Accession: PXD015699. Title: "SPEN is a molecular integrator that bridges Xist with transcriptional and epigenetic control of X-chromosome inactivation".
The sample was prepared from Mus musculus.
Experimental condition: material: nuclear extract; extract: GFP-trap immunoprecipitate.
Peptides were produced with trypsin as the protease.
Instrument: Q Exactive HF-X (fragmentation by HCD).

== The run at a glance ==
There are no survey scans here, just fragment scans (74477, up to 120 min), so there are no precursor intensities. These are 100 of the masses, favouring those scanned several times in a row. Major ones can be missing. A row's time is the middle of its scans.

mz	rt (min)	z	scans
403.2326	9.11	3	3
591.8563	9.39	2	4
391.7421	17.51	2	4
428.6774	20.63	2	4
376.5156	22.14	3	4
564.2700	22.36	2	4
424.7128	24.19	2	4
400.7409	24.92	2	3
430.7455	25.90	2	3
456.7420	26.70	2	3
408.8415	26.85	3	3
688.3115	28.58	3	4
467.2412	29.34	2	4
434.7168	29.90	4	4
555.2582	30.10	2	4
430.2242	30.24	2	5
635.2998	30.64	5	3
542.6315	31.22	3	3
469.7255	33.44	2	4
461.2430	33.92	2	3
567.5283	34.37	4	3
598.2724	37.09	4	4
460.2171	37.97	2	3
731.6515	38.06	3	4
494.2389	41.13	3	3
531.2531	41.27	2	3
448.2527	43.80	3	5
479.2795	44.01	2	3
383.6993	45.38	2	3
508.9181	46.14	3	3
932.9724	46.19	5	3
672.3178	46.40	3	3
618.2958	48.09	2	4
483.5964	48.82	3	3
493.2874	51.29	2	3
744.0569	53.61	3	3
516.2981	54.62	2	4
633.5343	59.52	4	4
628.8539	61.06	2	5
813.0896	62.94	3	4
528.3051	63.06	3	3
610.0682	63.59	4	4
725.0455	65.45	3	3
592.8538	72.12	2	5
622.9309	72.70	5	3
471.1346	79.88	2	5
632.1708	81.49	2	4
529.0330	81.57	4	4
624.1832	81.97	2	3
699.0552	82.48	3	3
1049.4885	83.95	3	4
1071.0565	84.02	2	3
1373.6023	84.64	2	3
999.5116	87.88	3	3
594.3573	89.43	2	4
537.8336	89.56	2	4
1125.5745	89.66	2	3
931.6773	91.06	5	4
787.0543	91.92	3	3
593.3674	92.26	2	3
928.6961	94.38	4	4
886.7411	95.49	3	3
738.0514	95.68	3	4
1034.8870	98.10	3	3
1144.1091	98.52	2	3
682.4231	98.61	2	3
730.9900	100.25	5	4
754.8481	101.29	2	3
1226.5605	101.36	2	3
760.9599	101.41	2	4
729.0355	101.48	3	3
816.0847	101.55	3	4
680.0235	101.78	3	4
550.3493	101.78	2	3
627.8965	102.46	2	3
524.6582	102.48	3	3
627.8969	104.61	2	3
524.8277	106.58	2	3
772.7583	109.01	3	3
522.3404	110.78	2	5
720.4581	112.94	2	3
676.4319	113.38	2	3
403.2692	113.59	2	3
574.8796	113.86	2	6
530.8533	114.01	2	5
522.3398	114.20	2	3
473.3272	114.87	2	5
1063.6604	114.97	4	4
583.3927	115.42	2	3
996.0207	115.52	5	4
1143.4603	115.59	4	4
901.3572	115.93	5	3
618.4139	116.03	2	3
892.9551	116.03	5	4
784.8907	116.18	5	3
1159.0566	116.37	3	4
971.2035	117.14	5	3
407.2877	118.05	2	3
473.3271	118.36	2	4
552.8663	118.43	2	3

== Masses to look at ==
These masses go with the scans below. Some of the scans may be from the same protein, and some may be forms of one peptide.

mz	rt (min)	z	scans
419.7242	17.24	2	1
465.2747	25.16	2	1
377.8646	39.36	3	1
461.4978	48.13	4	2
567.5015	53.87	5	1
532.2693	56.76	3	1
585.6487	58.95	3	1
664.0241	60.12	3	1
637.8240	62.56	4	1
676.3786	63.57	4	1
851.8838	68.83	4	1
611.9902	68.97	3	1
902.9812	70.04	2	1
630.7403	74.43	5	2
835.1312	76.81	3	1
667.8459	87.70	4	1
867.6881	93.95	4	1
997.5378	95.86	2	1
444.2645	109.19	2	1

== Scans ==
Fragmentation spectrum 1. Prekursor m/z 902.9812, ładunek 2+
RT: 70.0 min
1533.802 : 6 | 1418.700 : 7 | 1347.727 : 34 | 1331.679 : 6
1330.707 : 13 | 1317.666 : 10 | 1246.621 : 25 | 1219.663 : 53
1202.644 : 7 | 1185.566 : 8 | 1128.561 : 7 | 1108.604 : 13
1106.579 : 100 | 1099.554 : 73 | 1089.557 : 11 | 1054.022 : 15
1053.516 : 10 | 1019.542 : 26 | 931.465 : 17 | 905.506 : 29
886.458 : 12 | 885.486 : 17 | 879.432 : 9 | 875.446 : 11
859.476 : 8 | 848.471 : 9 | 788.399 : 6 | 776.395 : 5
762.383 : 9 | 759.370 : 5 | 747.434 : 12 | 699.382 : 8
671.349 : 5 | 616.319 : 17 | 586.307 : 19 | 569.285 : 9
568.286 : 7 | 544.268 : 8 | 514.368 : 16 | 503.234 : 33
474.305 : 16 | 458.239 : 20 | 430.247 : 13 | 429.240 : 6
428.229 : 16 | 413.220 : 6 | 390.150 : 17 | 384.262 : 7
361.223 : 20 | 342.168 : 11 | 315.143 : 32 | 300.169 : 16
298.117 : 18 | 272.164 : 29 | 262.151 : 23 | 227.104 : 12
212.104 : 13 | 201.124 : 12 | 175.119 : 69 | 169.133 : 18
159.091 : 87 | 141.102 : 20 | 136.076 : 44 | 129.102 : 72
What it could be: {"SALWQISNGTSSVIVSR": 0.99}
From: Isoform 2 of F-box/WD repeat-containing protein 11 (Fbxw11, Q5SRY7-2) (or a close relative)
Peaks accounted for: imm W at 159.091, y1 at 175.119, internal IS at 201.124, y2 at 262.151, b3 at 272.164, internal LW at 300.169, internal WQ at 315.143, y3 at 361.223, internal LWQ at 428.229, a4 at 430.247, b4 at 458.239, y4 at 474.305, b5-H2O at 568.286, b5 at 586.307, b6 at 699.382, y7 at 747.434, y8 at 848.471, y16++ at 859.476, y9 at 905.506, y10 at 1019.542, y11-NH3 at 1089.557, y11 at 1106.579, y12-NH3 at 1202.644, y12 at 1219.663, y13-NH3 at 1330.707, b13 at 1331.679, y13 at 1347.727, y14 at 1533.802

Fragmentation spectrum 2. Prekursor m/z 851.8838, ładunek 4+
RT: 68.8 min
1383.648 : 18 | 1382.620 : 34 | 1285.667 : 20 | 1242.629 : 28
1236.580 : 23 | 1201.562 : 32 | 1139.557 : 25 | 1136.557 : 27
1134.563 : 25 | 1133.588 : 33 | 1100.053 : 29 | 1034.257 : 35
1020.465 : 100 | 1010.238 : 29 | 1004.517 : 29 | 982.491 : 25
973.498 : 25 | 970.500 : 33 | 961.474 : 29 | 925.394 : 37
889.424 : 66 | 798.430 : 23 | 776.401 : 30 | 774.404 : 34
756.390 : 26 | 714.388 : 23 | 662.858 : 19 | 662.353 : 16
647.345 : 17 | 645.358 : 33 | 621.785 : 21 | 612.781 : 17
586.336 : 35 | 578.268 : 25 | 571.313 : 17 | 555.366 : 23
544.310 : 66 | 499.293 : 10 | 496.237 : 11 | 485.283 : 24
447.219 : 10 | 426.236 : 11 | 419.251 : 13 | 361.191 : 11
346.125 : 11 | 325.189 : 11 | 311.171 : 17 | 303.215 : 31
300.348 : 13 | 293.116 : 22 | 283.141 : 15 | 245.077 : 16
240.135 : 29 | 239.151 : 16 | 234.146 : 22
What it could be: {"YEENPAWPGTSTHNGPNGFSQIMDETPNVSK": 0.60}
From: Zinc finger CCCH-type antiviral protein 1 (Zc3hav1, Q3UPF5), if the peptide is right
Peaks accounted for: y2 at 234.146, internal NPA at 283.141, b2 at 293.116, internal PNV at 311.171, internal DET at 346.125, y5 at 544.310, y6 at 645.358, y7-H2O at 756.390, y7 at 774.404, y8 at 889.424, y9 at 1020.465

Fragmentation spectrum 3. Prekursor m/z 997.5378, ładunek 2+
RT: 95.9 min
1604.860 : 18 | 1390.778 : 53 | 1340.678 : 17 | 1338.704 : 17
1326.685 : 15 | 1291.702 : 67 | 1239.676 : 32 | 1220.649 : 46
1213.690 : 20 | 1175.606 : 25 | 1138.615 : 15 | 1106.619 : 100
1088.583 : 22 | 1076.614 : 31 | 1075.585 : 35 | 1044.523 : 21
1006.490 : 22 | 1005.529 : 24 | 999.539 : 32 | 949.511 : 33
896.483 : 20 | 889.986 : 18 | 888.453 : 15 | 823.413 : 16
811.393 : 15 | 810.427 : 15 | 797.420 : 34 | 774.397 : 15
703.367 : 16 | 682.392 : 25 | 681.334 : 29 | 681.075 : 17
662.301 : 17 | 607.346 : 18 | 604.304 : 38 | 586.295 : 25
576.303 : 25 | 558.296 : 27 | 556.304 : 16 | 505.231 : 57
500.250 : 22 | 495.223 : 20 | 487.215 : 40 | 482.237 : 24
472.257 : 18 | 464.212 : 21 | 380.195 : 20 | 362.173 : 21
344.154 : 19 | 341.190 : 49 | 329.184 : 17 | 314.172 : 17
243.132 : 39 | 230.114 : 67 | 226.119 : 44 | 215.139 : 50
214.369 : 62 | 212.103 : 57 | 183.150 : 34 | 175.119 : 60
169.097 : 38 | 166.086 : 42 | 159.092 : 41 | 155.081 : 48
What it could be: {"ELFDVVANPLVDDLIHGK": 0.99}
From: Kinesin-like protein KIF23 (Kif23, E9Q5G3)
Peaks accounted for: a2 at 215.139, b2 at 243.132, internal DVV at 314.172, y3 at 341.190, internal FDV at 362.173, b4-H2O at 487.215, b4 at 505.231, a5 at 576.303, b5-H2O at 586.295, b5 at 604.304, y6 at 682.392, b6 at 703.367, b7 at 774.397, y7 at 797.420, b8 at 888.453, y8 at 896.483, y10 at 1106.619, y11 at 1220.649, y12 at 1291.702, y13 at 1390.778, y15 at 1604.860

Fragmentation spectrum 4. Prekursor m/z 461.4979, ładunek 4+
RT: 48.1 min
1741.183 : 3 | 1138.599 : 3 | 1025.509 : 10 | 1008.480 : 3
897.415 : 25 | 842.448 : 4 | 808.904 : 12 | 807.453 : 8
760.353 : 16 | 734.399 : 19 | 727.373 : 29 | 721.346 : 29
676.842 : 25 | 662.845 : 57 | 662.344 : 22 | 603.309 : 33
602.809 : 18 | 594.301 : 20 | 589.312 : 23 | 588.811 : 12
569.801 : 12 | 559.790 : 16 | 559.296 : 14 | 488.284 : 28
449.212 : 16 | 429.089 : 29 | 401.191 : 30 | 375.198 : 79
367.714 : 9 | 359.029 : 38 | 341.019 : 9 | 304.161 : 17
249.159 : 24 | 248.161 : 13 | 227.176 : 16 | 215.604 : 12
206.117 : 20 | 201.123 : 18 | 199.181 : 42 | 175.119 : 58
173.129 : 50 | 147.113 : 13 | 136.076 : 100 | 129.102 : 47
What it could be: {"ILYDSLLKHQEEQAR": 0.98}
From: Centrosomal protein of 55 kDa (Cep55, Q8BT07)
Peaks accounted for: imm Y at 136.076, y1 at 175.119, a2 at 199.181, b2 at 227.176, y7++ at 449.212, y9++ at 569.801, b11-NH3++ at 662.344, y12++ at 727.373, y6 at 760.353, y13++ at 808.904, y7 at 897.415, y8-NH3 at 1008.480, y8 at 1025.509, y9 at 1138.599

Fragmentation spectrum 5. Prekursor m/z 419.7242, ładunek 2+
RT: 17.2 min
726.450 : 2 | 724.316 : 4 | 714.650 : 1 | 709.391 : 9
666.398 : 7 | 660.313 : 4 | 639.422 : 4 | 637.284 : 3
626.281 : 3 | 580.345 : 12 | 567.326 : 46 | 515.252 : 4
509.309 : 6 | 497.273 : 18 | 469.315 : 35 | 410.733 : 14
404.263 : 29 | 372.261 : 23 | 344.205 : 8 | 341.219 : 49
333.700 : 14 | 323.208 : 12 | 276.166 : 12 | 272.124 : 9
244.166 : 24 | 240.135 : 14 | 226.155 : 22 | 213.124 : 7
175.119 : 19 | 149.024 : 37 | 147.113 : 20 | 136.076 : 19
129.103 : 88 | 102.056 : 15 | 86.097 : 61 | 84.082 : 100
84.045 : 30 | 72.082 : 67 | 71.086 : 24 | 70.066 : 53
What it could be: {"GDVYKTR": 0.98}
From: Kinesin-like protein KIF23 (Kif23, E9Q5G3)
Peaks accounted for: imm V at 72.082, imm K-NH3 at 84.082, imm Y at 136.076, y1 at 175.119, b3 at 272.124, y2 at 276.166, y5++ at 333.700, y3 at 404.263, y4 at 567.326, y5 at 666.398
Probably co-isolated: KEAPAPPK (2+, m/z 419.25): y1 at 147.113, y2 at 244.166, y3 at 341.219, b5 at 497.273, y5 at 509.309, y6 at 580.345, y7 at 709.391

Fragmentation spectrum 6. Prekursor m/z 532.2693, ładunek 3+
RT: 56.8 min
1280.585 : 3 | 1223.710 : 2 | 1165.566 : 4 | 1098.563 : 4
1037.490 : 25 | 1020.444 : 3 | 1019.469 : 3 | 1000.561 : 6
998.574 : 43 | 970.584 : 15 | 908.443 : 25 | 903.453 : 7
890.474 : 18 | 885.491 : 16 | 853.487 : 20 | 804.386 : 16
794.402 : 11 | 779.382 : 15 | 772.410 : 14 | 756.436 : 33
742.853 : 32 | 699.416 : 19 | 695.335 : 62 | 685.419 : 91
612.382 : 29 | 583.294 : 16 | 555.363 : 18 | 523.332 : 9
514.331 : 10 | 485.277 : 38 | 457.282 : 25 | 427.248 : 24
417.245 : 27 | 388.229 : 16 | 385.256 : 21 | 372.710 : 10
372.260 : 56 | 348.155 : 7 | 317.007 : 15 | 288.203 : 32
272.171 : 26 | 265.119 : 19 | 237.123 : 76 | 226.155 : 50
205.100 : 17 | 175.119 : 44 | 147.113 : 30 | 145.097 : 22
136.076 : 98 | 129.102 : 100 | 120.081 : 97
What it could be: {"TYTMTGSPGSGGLLPR": 0.99}
From: Kinesin-like protein KIF23 (Kif23, E9Q5G3)
Peaks accounted for: imm Y at 136.076, y1 at 175.119, a2 at 237.123, b2 at 265.119, y2 at 272.171, b3-H2O at 348.155, y3 at 385.256, y9++ at 427.248, y5 at 555.363, y6 at 612.382, y7 at 699.416, y8 at 756.436, y9 at 853.487
Probably co-isolated: LGFDKENVYDELR (3+, m/z 533.27): y2 at 288.203, y3 at 417.245, y5 at 695.335, y6 at 794.402, b7 at 804.386, b8 at 903.453, y7 at 908.443, y8 at 1037.490

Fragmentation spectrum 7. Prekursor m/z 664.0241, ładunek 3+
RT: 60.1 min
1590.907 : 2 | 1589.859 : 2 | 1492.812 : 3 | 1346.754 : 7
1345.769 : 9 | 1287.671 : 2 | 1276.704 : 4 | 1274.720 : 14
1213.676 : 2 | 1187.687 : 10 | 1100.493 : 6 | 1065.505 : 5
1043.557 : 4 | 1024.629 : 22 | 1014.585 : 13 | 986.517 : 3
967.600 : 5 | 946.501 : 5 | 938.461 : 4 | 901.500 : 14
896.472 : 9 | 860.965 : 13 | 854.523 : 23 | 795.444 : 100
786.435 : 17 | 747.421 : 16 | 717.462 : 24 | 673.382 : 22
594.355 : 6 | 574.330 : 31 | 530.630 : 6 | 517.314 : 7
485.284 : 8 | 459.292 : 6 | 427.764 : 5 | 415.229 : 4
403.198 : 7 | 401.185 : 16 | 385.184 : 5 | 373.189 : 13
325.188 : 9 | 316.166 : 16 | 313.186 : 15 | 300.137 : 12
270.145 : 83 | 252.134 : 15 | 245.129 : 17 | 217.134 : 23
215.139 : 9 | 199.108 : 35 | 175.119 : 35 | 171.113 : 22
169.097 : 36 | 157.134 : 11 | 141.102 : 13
What it could be: {"TPAMPFASYGLHTSLLKR": 0.99}
From: Sphingomyelin phosphodiesterase 4 (Smpd4, Q6ZPR5)
Peaks accounted for: internal PA-CO at 141.102, internal PA at 169.097, a2 at 171.113, y1 at 175.119, b2 at 199.108, internal PF-CO at 217.134, internal PF at 245.129, b3-H2O at 252.134, b3 at 270.145, internal PAM at 300.137, internal PFA at 316.166, a4 at 373.189, b4 at 401.185, internal PFAS at 403.198, y7++ at 427.764, y12++ at 673.382, y6 at 717.462, y14-H2O++ at 786.435, y14++ at 795.444, y7 at 854.523, y15++ at 860.965, y8 at 967.600, y9 at 1024.629, y10 at 1187.687, y11 at 1274.720, y12 at 1345.769
Probably co-isolated: IAQLEAELALQK (2+, m/z 663.89): b3 at 313.186, y4 at 459.292, y8 at 901.500, y9 at 1014.585, y11 at 1213.676

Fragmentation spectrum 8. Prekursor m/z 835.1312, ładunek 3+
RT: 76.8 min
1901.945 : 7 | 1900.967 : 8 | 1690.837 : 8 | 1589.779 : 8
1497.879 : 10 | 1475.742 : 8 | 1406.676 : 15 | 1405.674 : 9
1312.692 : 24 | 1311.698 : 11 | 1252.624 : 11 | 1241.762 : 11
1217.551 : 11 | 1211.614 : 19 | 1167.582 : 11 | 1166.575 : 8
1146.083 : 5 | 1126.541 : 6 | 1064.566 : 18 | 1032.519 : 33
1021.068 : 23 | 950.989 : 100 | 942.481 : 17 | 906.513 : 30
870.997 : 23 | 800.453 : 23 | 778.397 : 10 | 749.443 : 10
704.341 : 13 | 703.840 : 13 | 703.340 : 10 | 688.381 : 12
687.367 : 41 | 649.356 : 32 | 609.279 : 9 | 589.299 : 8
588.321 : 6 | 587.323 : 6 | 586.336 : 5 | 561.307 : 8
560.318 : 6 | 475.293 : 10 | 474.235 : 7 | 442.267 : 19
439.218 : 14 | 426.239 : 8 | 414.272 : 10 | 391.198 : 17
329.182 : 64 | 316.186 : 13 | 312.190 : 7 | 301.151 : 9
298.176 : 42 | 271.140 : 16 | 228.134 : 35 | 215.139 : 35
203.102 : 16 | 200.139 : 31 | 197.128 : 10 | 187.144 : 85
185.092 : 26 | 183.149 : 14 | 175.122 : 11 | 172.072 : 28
What it could be: {"TTLFTQAATAGQASLLKLPDNTLK": 0.90}
From: YEATS domain-containing protein 2 (Yeats2, Q3TUF7)
Peaks accounted for: b2-H2O at 185.092, b2 at 203.102, internal QAA at 271.140, b3-H2O at 298.176, internal TQA at 301.151, b3 at 316.186, y4 at 475.293, y6 at 687.367, y14++ at 749.443, y7 at 800.453, y17++ at 870.997, y18++ at 906.513, y20++ at 1021.068, y11 at 1241.762, y14 at 1497.879
Probably co-isolated: TINLYPLTNYTFGTKEPLYEK (3+, m/z 835.77): b2 at 215.139, b3 at 329.182, y3 at 439.218, b4 at 442.267, y5 at 649.356, y6 at 778.397, y9 at 1064.566, y12 at 1475.742, y13 at 1589.779, y14 at 1690.837, y16 at 1900.967

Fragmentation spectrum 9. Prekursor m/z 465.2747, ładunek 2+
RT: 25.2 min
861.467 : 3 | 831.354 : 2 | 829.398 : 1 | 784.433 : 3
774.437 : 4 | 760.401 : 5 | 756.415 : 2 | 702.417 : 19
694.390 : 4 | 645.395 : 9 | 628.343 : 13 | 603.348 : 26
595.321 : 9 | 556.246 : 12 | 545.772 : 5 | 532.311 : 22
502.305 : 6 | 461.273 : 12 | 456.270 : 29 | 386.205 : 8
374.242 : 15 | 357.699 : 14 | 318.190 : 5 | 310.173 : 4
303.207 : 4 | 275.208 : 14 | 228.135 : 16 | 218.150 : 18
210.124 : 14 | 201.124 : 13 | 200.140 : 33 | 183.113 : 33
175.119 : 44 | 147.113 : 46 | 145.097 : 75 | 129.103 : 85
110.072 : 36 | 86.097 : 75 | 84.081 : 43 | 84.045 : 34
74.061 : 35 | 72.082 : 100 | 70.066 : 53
What it could be: {"QVVTQGVAK": 0.99}
From: YEATS domain-containing protein 2 (Yeats2, Q3TUF7)
Peaks accounted for: imm V at 72.082, imm T at 74.061, imm Q-NH3 at 84.045, imm K-NH3 at 84.081, y1-H2O at 129.103, y1 at 147.113, a2 at 200.140, y2-NH3 at 201.124, b2-H2O at 210.124, y2 at 218.150, b2 at 228.135, b3-NH3 at 310.173, y4 at 374.242, internal VTQG at 386.205, precursor-H2O++ at 456.270, y5 at 502.305, b6-H2O at 595.321, y6 at 603.348, b7-H2O at 694.390, y7 at 702.417
Probably co-isolated: TAMDNSEIAGEKK (3+, m/z 465.23): y2 at 275.208, y4 at 461.273, y5 at 532.311, y6 at 645.395, y7 at 774.437, y8 at 861.467

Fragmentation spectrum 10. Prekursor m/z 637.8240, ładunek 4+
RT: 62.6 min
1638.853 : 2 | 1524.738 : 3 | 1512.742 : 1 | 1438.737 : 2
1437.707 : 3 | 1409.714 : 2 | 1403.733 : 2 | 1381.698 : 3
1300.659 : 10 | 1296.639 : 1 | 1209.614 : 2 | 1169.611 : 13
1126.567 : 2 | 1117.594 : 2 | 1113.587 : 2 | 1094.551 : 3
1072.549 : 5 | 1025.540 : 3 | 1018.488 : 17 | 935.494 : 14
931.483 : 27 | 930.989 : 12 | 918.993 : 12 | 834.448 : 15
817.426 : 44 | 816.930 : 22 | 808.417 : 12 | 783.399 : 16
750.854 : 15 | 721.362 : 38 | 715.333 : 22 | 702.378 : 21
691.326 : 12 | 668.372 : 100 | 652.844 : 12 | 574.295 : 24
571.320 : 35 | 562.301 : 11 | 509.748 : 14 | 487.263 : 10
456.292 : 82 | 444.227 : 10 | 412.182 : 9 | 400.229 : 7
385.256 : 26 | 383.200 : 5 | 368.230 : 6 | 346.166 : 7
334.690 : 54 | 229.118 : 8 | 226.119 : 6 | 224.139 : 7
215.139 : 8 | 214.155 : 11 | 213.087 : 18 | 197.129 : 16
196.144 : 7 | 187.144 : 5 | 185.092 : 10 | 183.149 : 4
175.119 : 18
What it could be: {"RGPDHQPVMPQADALTLFSSPQR": 0.99}
From: Zinc finger CCCH-type antiviral protein 1 (Zc3hav1, Q3UPF5)
Peaks accounted for: y1 at 175.119, b6++ at 346.166, y3-NH3 at 383.200, y3 at 400.229, internal PQAD at 412.182, b8++ at 444.227, y4 at 487.263, b9++ at 509.748, y5 at 574.295, b6 at 691.326, b13++ at 715.333, y6 at 721.362, b14++ at 750.854, y7-NH3 at 817.426, y7 at 834.448, y8 at 935.494, b9 at 1018.488
Probably co-isolated: QLLSHMGSTRPLVTELDPDAPIR (4+, m/z 637.34): y3 at 385.256, y4 at 456.292, y5 at 571.320, y6 at 668.372, y7 at 783.399, y10 at 1126.567

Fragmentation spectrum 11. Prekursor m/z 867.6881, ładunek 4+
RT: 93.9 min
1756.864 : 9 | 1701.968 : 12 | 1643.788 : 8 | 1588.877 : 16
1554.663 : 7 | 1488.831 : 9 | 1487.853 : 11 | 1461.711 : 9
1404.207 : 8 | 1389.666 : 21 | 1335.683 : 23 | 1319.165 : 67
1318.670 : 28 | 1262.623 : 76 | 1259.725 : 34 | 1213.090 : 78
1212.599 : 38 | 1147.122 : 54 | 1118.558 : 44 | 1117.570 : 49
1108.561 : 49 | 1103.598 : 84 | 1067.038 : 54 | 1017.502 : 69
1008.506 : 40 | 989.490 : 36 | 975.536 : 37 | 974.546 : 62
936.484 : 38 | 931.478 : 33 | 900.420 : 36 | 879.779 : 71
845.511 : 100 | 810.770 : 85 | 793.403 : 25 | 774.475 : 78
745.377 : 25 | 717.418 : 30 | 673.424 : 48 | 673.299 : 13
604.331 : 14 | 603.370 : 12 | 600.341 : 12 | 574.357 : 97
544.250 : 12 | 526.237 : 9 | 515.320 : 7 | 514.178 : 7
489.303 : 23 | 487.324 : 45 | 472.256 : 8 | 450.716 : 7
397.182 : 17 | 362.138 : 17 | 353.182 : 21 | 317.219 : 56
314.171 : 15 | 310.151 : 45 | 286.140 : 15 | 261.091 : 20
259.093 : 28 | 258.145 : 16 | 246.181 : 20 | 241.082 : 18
What it could be: {"GKNEDIDRVPFLNSYIDGVTMEEATVSGILGK": 0.90}
From: Zinc finger CCCH-type antiviral protein 1 (Zc3hav1, Q3UPF5)
Peaks accounted for: internal EE-H2O at 241.082, internal GVT at 258.145, internal EE at 259.093, internal ME at 261.091, internal IDG at 286.140, b8+++ at 310.151, y3 at 317.219, internal TME at 362.138, internal PFLN at 472.256, y5 at 487.324, y6 at 574.357, y7 at 673.424, b20+++ at 745.377, y8 at 774.475, b14++ at 793.403, y9 at 845.511, b16++ at 931.478, y10 at 974.546, b18-H2O++ at 1008.506, b18++ at 1017.502, b19++ at 1067.038, y11 at 1103.598, b20-H2O++ at 1108.561, b20++ at 1117.570, y23-NH3++ at 1212.599, y13-NH3 at 1318.670, y13 at 1335.683, b25-NH3++ at 1389.666
Probably co-isolated: TAHSFEQVLTDITEAIKLDSGVVK (3+, m/z 867.80): y2 at 246.181, b4 at 397.182, y5 at 489.303, b5 at 544.250, y6 at 604.331, b6 at 673.299, y7 at 717.418, b8 at 900.420, y12 at 1259.725, y15 at 1588.877, b15 at 1643.788, y16 at 1701.968

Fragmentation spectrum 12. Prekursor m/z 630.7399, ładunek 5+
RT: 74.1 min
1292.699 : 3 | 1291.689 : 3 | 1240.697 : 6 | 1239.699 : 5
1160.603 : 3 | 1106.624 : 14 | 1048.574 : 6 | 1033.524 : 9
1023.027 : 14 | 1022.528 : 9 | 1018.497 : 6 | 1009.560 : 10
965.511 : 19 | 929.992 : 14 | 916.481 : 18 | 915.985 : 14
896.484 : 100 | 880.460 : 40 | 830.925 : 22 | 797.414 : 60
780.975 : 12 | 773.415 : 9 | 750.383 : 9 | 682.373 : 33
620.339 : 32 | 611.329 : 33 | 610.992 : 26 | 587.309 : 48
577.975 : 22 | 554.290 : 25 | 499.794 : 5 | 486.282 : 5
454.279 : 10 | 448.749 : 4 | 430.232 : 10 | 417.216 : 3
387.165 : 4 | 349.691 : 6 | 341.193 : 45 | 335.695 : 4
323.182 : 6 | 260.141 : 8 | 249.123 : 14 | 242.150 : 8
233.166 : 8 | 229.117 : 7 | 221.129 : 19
Compared with scan 3, this peptide measures about 1155.60 Da heavier. Shared peaks include that scan's y3, y7, y8, y10 and y12.
What it could be: {"RVFGTHTTQKELFDVVANPLVDDLIHGK": 0.90}
From: Kinesin-like protein KIF23 (Kif23, E9Q5G3)
Peaks accounted for: internal DL at 229.117, y3-H2O at 323.182, y3 at 341.193, b6++ at 349.691, y8++ at 448.749, y4 at 454.279, b14+++ at 554.290, b15+++ at 587.309, b16+++ at 620.339, b13++ at 773.415, y7 at 797.414, b14++ at 830.925, b15++ at 880.460, y8 at 896.484, y25+++ at 916.481, b16++ at 929.992, b17++ at 965.511, y9 at 1009.560, b18++ at 1022.528, b18++ isotope at 1023.027, y10 at 1106.624, y12 at 1291.689, y12 isotope at 1292.699

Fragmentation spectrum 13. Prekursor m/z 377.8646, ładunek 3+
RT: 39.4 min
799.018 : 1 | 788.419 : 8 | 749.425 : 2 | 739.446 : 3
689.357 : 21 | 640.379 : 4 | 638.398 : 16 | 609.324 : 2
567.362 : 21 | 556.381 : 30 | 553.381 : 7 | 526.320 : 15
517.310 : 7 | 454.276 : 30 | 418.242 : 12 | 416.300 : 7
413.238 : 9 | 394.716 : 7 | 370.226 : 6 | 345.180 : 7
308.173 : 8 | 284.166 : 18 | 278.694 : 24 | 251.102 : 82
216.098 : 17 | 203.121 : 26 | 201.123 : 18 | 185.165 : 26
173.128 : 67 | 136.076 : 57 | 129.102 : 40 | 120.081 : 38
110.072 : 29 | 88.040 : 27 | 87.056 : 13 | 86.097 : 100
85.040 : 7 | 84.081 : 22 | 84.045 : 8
What it could be: {"DYNTALGLHK": 0.99}
From: RNA-binding protein 12B-B (Rbm12b2, Q66JV4) (or a close relative)
Peaks accounted for: imm K-NH3 at 84.081, imm L/I at 86.097, imm N at 87.056, a1 at 88.040, imm H at 110.072, y1-H2O at 129.102, imm Y at 136.076, internal NT at 216.098, a2 at 251.102, internal GLH at 308.173, y7++ at 370.226, y8-H2O++ at 418.242, y4 at 454.276, y5 at 567.362, y6 at 638.398, y7 at 739.446

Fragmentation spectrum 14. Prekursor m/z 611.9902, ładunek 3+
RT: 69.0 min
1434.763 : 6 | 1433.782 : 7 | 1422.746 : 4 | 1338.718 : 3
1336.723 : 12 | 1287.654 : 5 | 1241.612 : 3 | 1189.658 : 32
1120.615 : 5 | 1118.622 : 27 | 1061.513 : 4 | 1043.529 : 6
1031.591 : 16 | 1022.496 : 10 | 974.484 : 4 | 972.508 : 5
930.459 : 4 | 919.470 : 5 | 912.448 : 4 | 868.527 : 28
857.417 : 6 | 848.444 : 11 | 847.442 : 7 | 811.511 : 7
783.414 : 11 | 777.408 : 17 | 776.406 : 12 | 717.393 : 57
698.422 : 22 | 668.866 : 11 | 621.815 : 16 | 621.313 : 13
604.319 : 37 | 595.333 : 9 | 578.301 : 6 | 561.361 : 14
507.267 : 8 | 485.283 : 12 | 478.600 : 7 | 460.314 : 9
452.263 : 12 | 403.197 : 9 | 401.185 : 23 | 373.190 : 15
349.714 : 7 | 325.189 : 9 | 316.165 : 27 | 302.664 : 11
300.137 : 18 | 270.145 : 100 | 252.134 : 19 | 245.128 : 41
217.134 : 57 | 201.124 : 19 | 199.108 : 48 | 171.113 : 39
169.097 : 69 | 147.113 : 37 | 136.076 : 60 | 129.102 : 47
Against scan 7, the neutral mass is about 156.10 Da lighter. Shared peaks include scan 7's b2, b3 and b4. Shifted by that mass, divided by the ion's charge: scan 7's y6 to 561.361 (y5 here), y7 to 698.422 (y6 here), y7++ to 349.714 (y6++ here), y8 to 811.511 (y7 here), y9 to 868.527 (y8 here).
What it could be: {"TPAMPFASYGLHTSLLK": 0.99}
From: Sphingomyelin phosphodiesterase 4 (Smpd4, Q6ZPR5)
Peaks accounted for: y1-H2O at 129.102, imm Y at 136.076, y1 at 147.113, internal PA at 169.097, a2 at 171.113, b2 at 199.108, internal SL at 201.124, internal PF-CO at 217.134, internal PF at 245.128, b3-H2O at 252.134, b3 at 270.145, internal PAM at 300.137, internal PFA at 316.165, y6++ at 349.714, a4 at 373.190, b4 at 401.185, internal PFAS at 403.197, y4 at 460.314, y5 at 561.361, y11++ at 595.333, y12++ at 668.866, y6 at 698.422, y13++ at 717.393, y7 at 811.511, y8 at 868.527, y9 at 1031.591, y10 at 1118.622, y11 at 1189.658, y12 at 1336.723, y13 at 1433.782

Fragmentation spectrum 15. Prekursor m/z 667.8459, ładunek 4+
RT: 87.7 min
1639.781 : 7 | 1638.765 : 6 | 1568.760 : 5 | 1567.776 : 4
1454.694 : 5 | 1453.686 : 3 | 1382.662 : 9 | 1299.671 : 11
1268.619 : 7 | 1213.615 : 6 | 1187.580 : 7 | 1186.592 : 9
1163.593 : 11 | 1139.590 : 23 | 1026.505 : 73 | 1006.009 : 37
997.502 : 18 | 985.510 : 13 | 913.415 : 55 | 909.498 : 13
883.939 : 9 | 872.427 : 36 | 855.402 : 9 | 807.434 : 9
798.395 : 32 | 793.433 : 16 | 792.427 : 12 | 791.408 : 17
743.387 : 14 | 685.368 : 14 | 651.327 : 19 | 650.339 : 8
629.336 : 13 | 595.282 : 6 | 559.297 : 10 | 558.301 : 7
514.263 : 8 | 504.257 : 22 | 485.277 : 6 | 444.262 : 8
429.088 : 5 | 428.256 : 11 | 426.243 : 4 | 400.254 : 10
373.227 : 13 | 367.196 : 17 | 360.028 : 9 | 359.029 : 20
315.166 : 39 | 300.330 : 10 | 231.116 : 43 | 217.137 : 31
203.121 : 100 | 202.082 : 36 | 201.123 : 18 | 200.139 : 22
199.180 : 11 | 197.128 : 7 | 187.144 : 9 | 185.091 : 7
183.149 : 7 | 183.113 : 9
What it could be: {"VMISNLPFKANANEILDFFHGYK": 0.99}
From: RNA-binding protein 12B-B (Rbm12b2, Q66JV4)
Peaks accounted for: internal IS-H2O at 183.113, internal KA at 200.139, internal IS at 201.123, internal SN at 202.082, a2 at 203.121, b2 at 231.116, internal ISN at 315.166, y3 at 367.196, internal PFKA at 444.262, y4 at 504.257, internal PFKAN at 558.301, y5 at 651.327, y6 at 798.395, y15++ at 883.939, y7 at 913.415, y17-NH3++ at 997.502, y17++ at 1006.009, y8 at 1026.505, y9 at 1139.590, y10 at 1268.619, y11 at 1382.662, y12 at 1453.686, y12 isotope at 1454.694, y13 at 1567.776, y14 at 1638.765, y14 isotope at 1639.781

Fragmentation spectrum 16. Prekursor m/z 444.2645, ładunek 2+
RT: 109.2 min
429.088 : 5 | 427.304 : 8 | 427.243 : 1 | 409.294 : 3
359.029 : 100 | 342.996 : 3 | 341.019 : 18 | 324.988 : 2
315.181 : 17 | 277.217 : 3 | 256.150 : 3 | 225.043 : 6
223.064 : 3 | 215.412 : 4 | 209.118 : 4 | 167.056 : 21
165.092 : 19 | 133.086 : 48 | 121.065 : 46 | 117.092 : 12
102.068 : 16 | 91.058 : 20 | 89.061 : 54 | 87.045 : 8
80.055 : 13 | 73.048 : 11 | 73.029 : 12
What it could be: unknown

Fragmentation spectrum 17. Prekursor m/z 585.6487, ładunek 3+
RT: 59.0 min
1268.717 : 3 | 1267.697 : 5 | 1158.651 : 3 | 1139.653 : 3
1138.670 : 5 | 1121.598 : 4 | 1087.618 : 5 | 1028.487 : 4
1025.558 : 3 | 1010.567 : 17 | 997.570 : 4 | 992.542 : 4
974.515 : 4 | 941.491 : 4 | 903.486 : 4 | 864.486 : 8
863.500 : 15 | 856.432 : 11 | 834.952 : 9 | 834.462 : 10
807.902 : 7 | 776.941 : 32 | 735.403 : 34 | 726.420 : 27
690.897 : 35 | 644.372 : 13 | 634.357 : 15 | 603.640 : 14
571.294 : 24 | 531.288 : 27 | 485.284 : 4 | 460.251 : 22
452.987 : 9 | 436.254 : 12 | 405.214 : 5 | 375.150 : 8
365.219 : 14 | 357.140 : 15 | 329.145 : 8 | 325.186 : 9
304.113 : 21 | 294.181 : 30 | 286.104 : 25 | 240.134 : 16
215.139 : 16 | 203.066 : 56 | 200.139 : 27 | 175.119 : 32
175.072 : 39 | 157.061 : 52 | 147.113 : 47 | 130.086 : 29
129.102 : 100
What it could be: {"SDTALEKFKGEIAAFK": 0.99}
From: Centrosomal protein of 55 kDa (Cep55, Q8BT07)
Peaks accounted for: y1-H2O at 129.102, y1-NH3 at 130.086, y1 at 147.113, a2 at 175.072, b2 at 203.066, b3-H2O at 286.104, y2 at 294.181, b3 at 304.113, b4-H2O at 357.140, y3 at 365.219, b4 at 375.150, internal EKF at 405.214, y4 at 436.254, y11++ at 634.357, y12++ at 690.897, y13++ at 726.420, y7 at 735.403, y14++ at 776.941, y15++ at 834.462, y8 at 863.500, y9 at 1010.567, y10 at 1138.670, y11 at 1267.697

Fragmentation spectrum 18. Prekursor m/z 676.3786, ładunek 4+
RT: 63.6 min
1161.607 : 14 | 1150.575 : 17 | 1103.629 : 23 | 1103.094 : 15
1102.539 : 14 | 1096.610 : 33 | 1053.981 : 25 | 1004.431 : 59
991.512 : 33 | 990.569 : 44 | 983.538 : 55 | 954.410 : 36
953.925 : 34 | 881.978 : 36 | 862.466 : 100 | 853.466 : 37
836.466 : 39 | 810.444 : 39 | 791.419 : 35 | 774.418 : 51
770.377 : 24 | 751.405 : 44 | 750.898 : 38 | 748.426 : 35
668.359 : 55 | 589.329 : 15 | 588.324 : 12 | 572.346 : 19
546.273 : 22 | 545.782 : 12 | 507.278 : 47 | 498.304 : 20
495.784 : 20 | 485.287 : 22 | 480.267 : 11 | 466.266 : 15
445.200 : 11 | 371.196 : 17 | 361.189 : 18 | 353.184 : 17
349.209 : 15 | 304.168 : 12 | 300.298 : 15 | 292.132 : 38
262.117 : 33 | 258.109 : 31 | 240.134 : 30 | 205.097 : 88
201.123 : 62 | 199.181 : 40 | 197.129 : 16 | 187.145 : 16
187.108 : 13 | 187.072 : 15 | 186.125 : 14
What it could be: {"KQQLLESLSKETDVLKNQLSATTK": 0.90}
From: Centrosomal protein of 55 kDa (Cep55, Q8BT07)
Peaks accounted for: b2-NH3 at 240.134, y3 at 349.209, y9++ at 495.784, b4 at 498.304, y5 at 507.278, y16+++ at 588.324, y7 at 748.426, b13++ at 750.898, b13++ isotope at 751.405, y14++ at 774.418, b14-H2O++ at 791.419, b7-NH3 at 810.444, y8 at 862.466, y16++ at 881.978, y9 at 990.569, y20++ at 1103.094, y10 at 1103.629

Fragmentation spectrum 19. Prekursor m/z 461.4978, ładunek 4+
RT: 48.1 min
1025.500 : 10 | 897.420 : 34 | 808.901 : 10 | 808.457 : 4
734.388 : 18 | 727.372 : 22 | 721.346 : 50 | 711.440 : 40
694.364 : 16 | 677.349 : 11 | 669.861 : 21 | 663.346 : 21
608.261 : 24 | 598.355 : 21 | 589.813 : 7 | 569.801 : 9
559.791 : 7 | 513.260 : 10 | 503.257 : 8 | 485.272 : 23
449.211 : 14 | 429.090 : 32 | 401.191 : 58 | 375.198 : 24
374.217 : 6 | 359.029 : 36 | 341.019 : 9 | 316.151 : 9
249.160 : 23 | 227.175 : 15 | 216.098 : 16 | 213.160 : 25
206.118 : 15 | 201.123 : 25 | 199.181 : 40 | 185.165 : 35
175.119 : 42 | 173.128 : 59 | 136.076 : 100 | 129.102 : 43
Same precursor as scan 4 and at about the same time. Recurring here: scan 4's b2, y1, y7, y7++, y9++, y12++ and y13++.
What it could be: {"ILYDSLLKHQEEQAR": 0.99}
From: Centrosomal protein of 55 kDa (Cep55, Q8BT07)
Peaks accounted for: imm Y at 136.076, y1 at 175.119, a2 at 199.181, b2 at 227.175, internal DSL at 316.151, y3 at 374.217, y7++ at 449.211, y4 at 503.257, y8++ at 513.260, y9++ at 569.801, y11++ at 669.861, y12++ at 727.372, y13++ at 808.901, y7 at 897.420

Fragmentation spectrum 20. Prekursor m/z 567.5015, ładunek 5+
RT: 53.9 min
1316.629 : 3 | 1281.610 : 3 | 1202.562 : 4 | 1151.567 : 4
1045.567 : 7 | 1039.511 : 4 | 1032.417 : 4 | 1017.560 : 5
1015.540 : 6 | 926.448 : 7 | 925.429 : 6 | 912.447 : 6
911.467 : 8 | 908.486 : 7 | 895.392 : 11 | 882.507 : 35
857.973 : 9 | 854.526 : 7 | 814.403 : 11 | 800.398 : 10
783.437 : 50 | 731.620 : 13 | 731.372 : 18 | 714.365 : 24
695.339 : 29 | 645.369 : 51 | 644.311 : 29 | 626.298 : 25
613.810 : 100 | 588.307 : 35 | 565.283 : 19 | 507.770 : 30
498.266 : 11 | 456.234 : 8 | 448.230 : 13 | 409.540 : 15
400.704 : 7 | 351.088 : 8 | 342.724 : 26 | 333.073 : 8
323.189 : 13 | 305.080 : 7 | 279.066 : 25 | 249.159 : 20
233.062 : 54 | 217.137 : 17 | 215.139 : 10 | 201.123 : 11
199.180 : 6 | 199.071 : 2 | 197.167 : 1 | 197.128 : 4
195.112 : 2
What it could be: {"TRGGGQSVQFTDIETLKQELPTGSRK": 0.60}
From: Kinesin-like protein KIF23 (Kif23, E9Q5G3), if the peptide is right
Peaks accounted for: y6++ at 323.189, b7-H2O at 626.298, b7 at 644.311, y6 at 645.369, y15++ at 857.973, y16++ at 908.486, y25+++ at 911.467, y9 at 1015.540

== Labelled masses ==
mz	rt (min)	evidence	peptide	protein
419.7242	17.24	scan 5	GDVYKTR	Kif23
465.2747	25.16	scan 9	QVVTQGVAK	Yeats2
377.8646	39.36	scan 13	DYNTALGLHK	Rbm12b2 (or a close relative)
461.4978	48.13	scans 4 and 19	ILYDSLLKHQEEQAR	Cep55
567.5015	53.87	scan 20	TRGGGQSVQFTDIETLKQELPTGSRK (uncertain)	Kif23, if the peptide is right
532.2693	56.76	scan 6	TYTMTGSPGSGGLLPR	Kif23
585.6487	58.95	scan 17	SDTALEKFKGEIAAFK	Cep55
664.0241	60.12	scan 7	TPAMPFASYGLHTSLLKR	Smpd4
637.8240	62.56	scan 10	RGPDHQPVMPQADALTLFSSPQR	Zc3hav1
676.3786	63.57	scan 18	KQQLLESLSKETDVLKNQLSATTK	Cep55
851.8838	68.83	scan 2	YEENPAWPGTSTHNGPNGFSQIMDETPNVSK (uncertain)	Zc3hav1, if the peptide is right
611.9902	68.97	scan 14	TPAMPFASYGLHTSLLK	Smpd4
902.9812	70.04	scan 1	SALWQISNGTSSVIVSR	Fbxw11 (or a close relative)
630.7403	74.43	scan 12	RVFGTHTTQKELFDVVANPLVDDLIHGK	Kif23
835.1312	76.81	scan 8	TTLFTQAATAGQASLLKLPDNTLK	Yeats2
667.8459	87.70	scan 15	VMISNLPFKANANEILDFFHGYK	Rbm12b2
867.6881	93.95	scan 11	GKNEDIDRVPFLNSYIDGVTMEEATVSGILGK	Zc3hav1
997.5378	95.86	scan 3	ELFDVVANPLVDDLIHGK	Kif23
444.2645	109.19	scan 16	unassigned	-

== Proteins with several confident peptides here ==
- Scans 3, 5, 6 and 12: 4 peptides of Kinesin-like protein KIF23 (Kif23, E9Q5G3). These scans cover residues 77-104, 119-134 and 871-877 of its 953 residues. Scan 20 may belong here too.
- Scans 4, 17, 18 and 19: 3 peptides of Centrosomal protein of 55 kDa (Cep55, Q8BT07). These scans cover residues 23-38, 114-137 and 333-347 of its 462 residues.
- Scans 7 and 14: 2 peptides of Sphingomyelin phosphodiesterase 4 (Smpd4, Q6ZPR5). These scans cover residues 221-238 of its 823 residues.
- Scans 8 and 9: 2 peptides of YEATS domain-containing protein 2 (Yeats2, Q3TUF7). These scans cover residues 689-697 and 892-915 of its 1407 residues.
- Scans 10 and 11: 2 peptides of Zinc finger CCCH-type antiviral protein 1 (Zc3hav1, Q3UPF5). These scans cover residues 381-412 and 786-808 of its 946 residues. Scan 2 may belong here too.
- Scans 13 and 15: 2 peptides of RNA-binding protein 12B-B (Rbm12b2, Q66JV4). These scans cover residues 335-344 and 760-782 of its 834 residues. 1 of the peptides could also come from a close relative.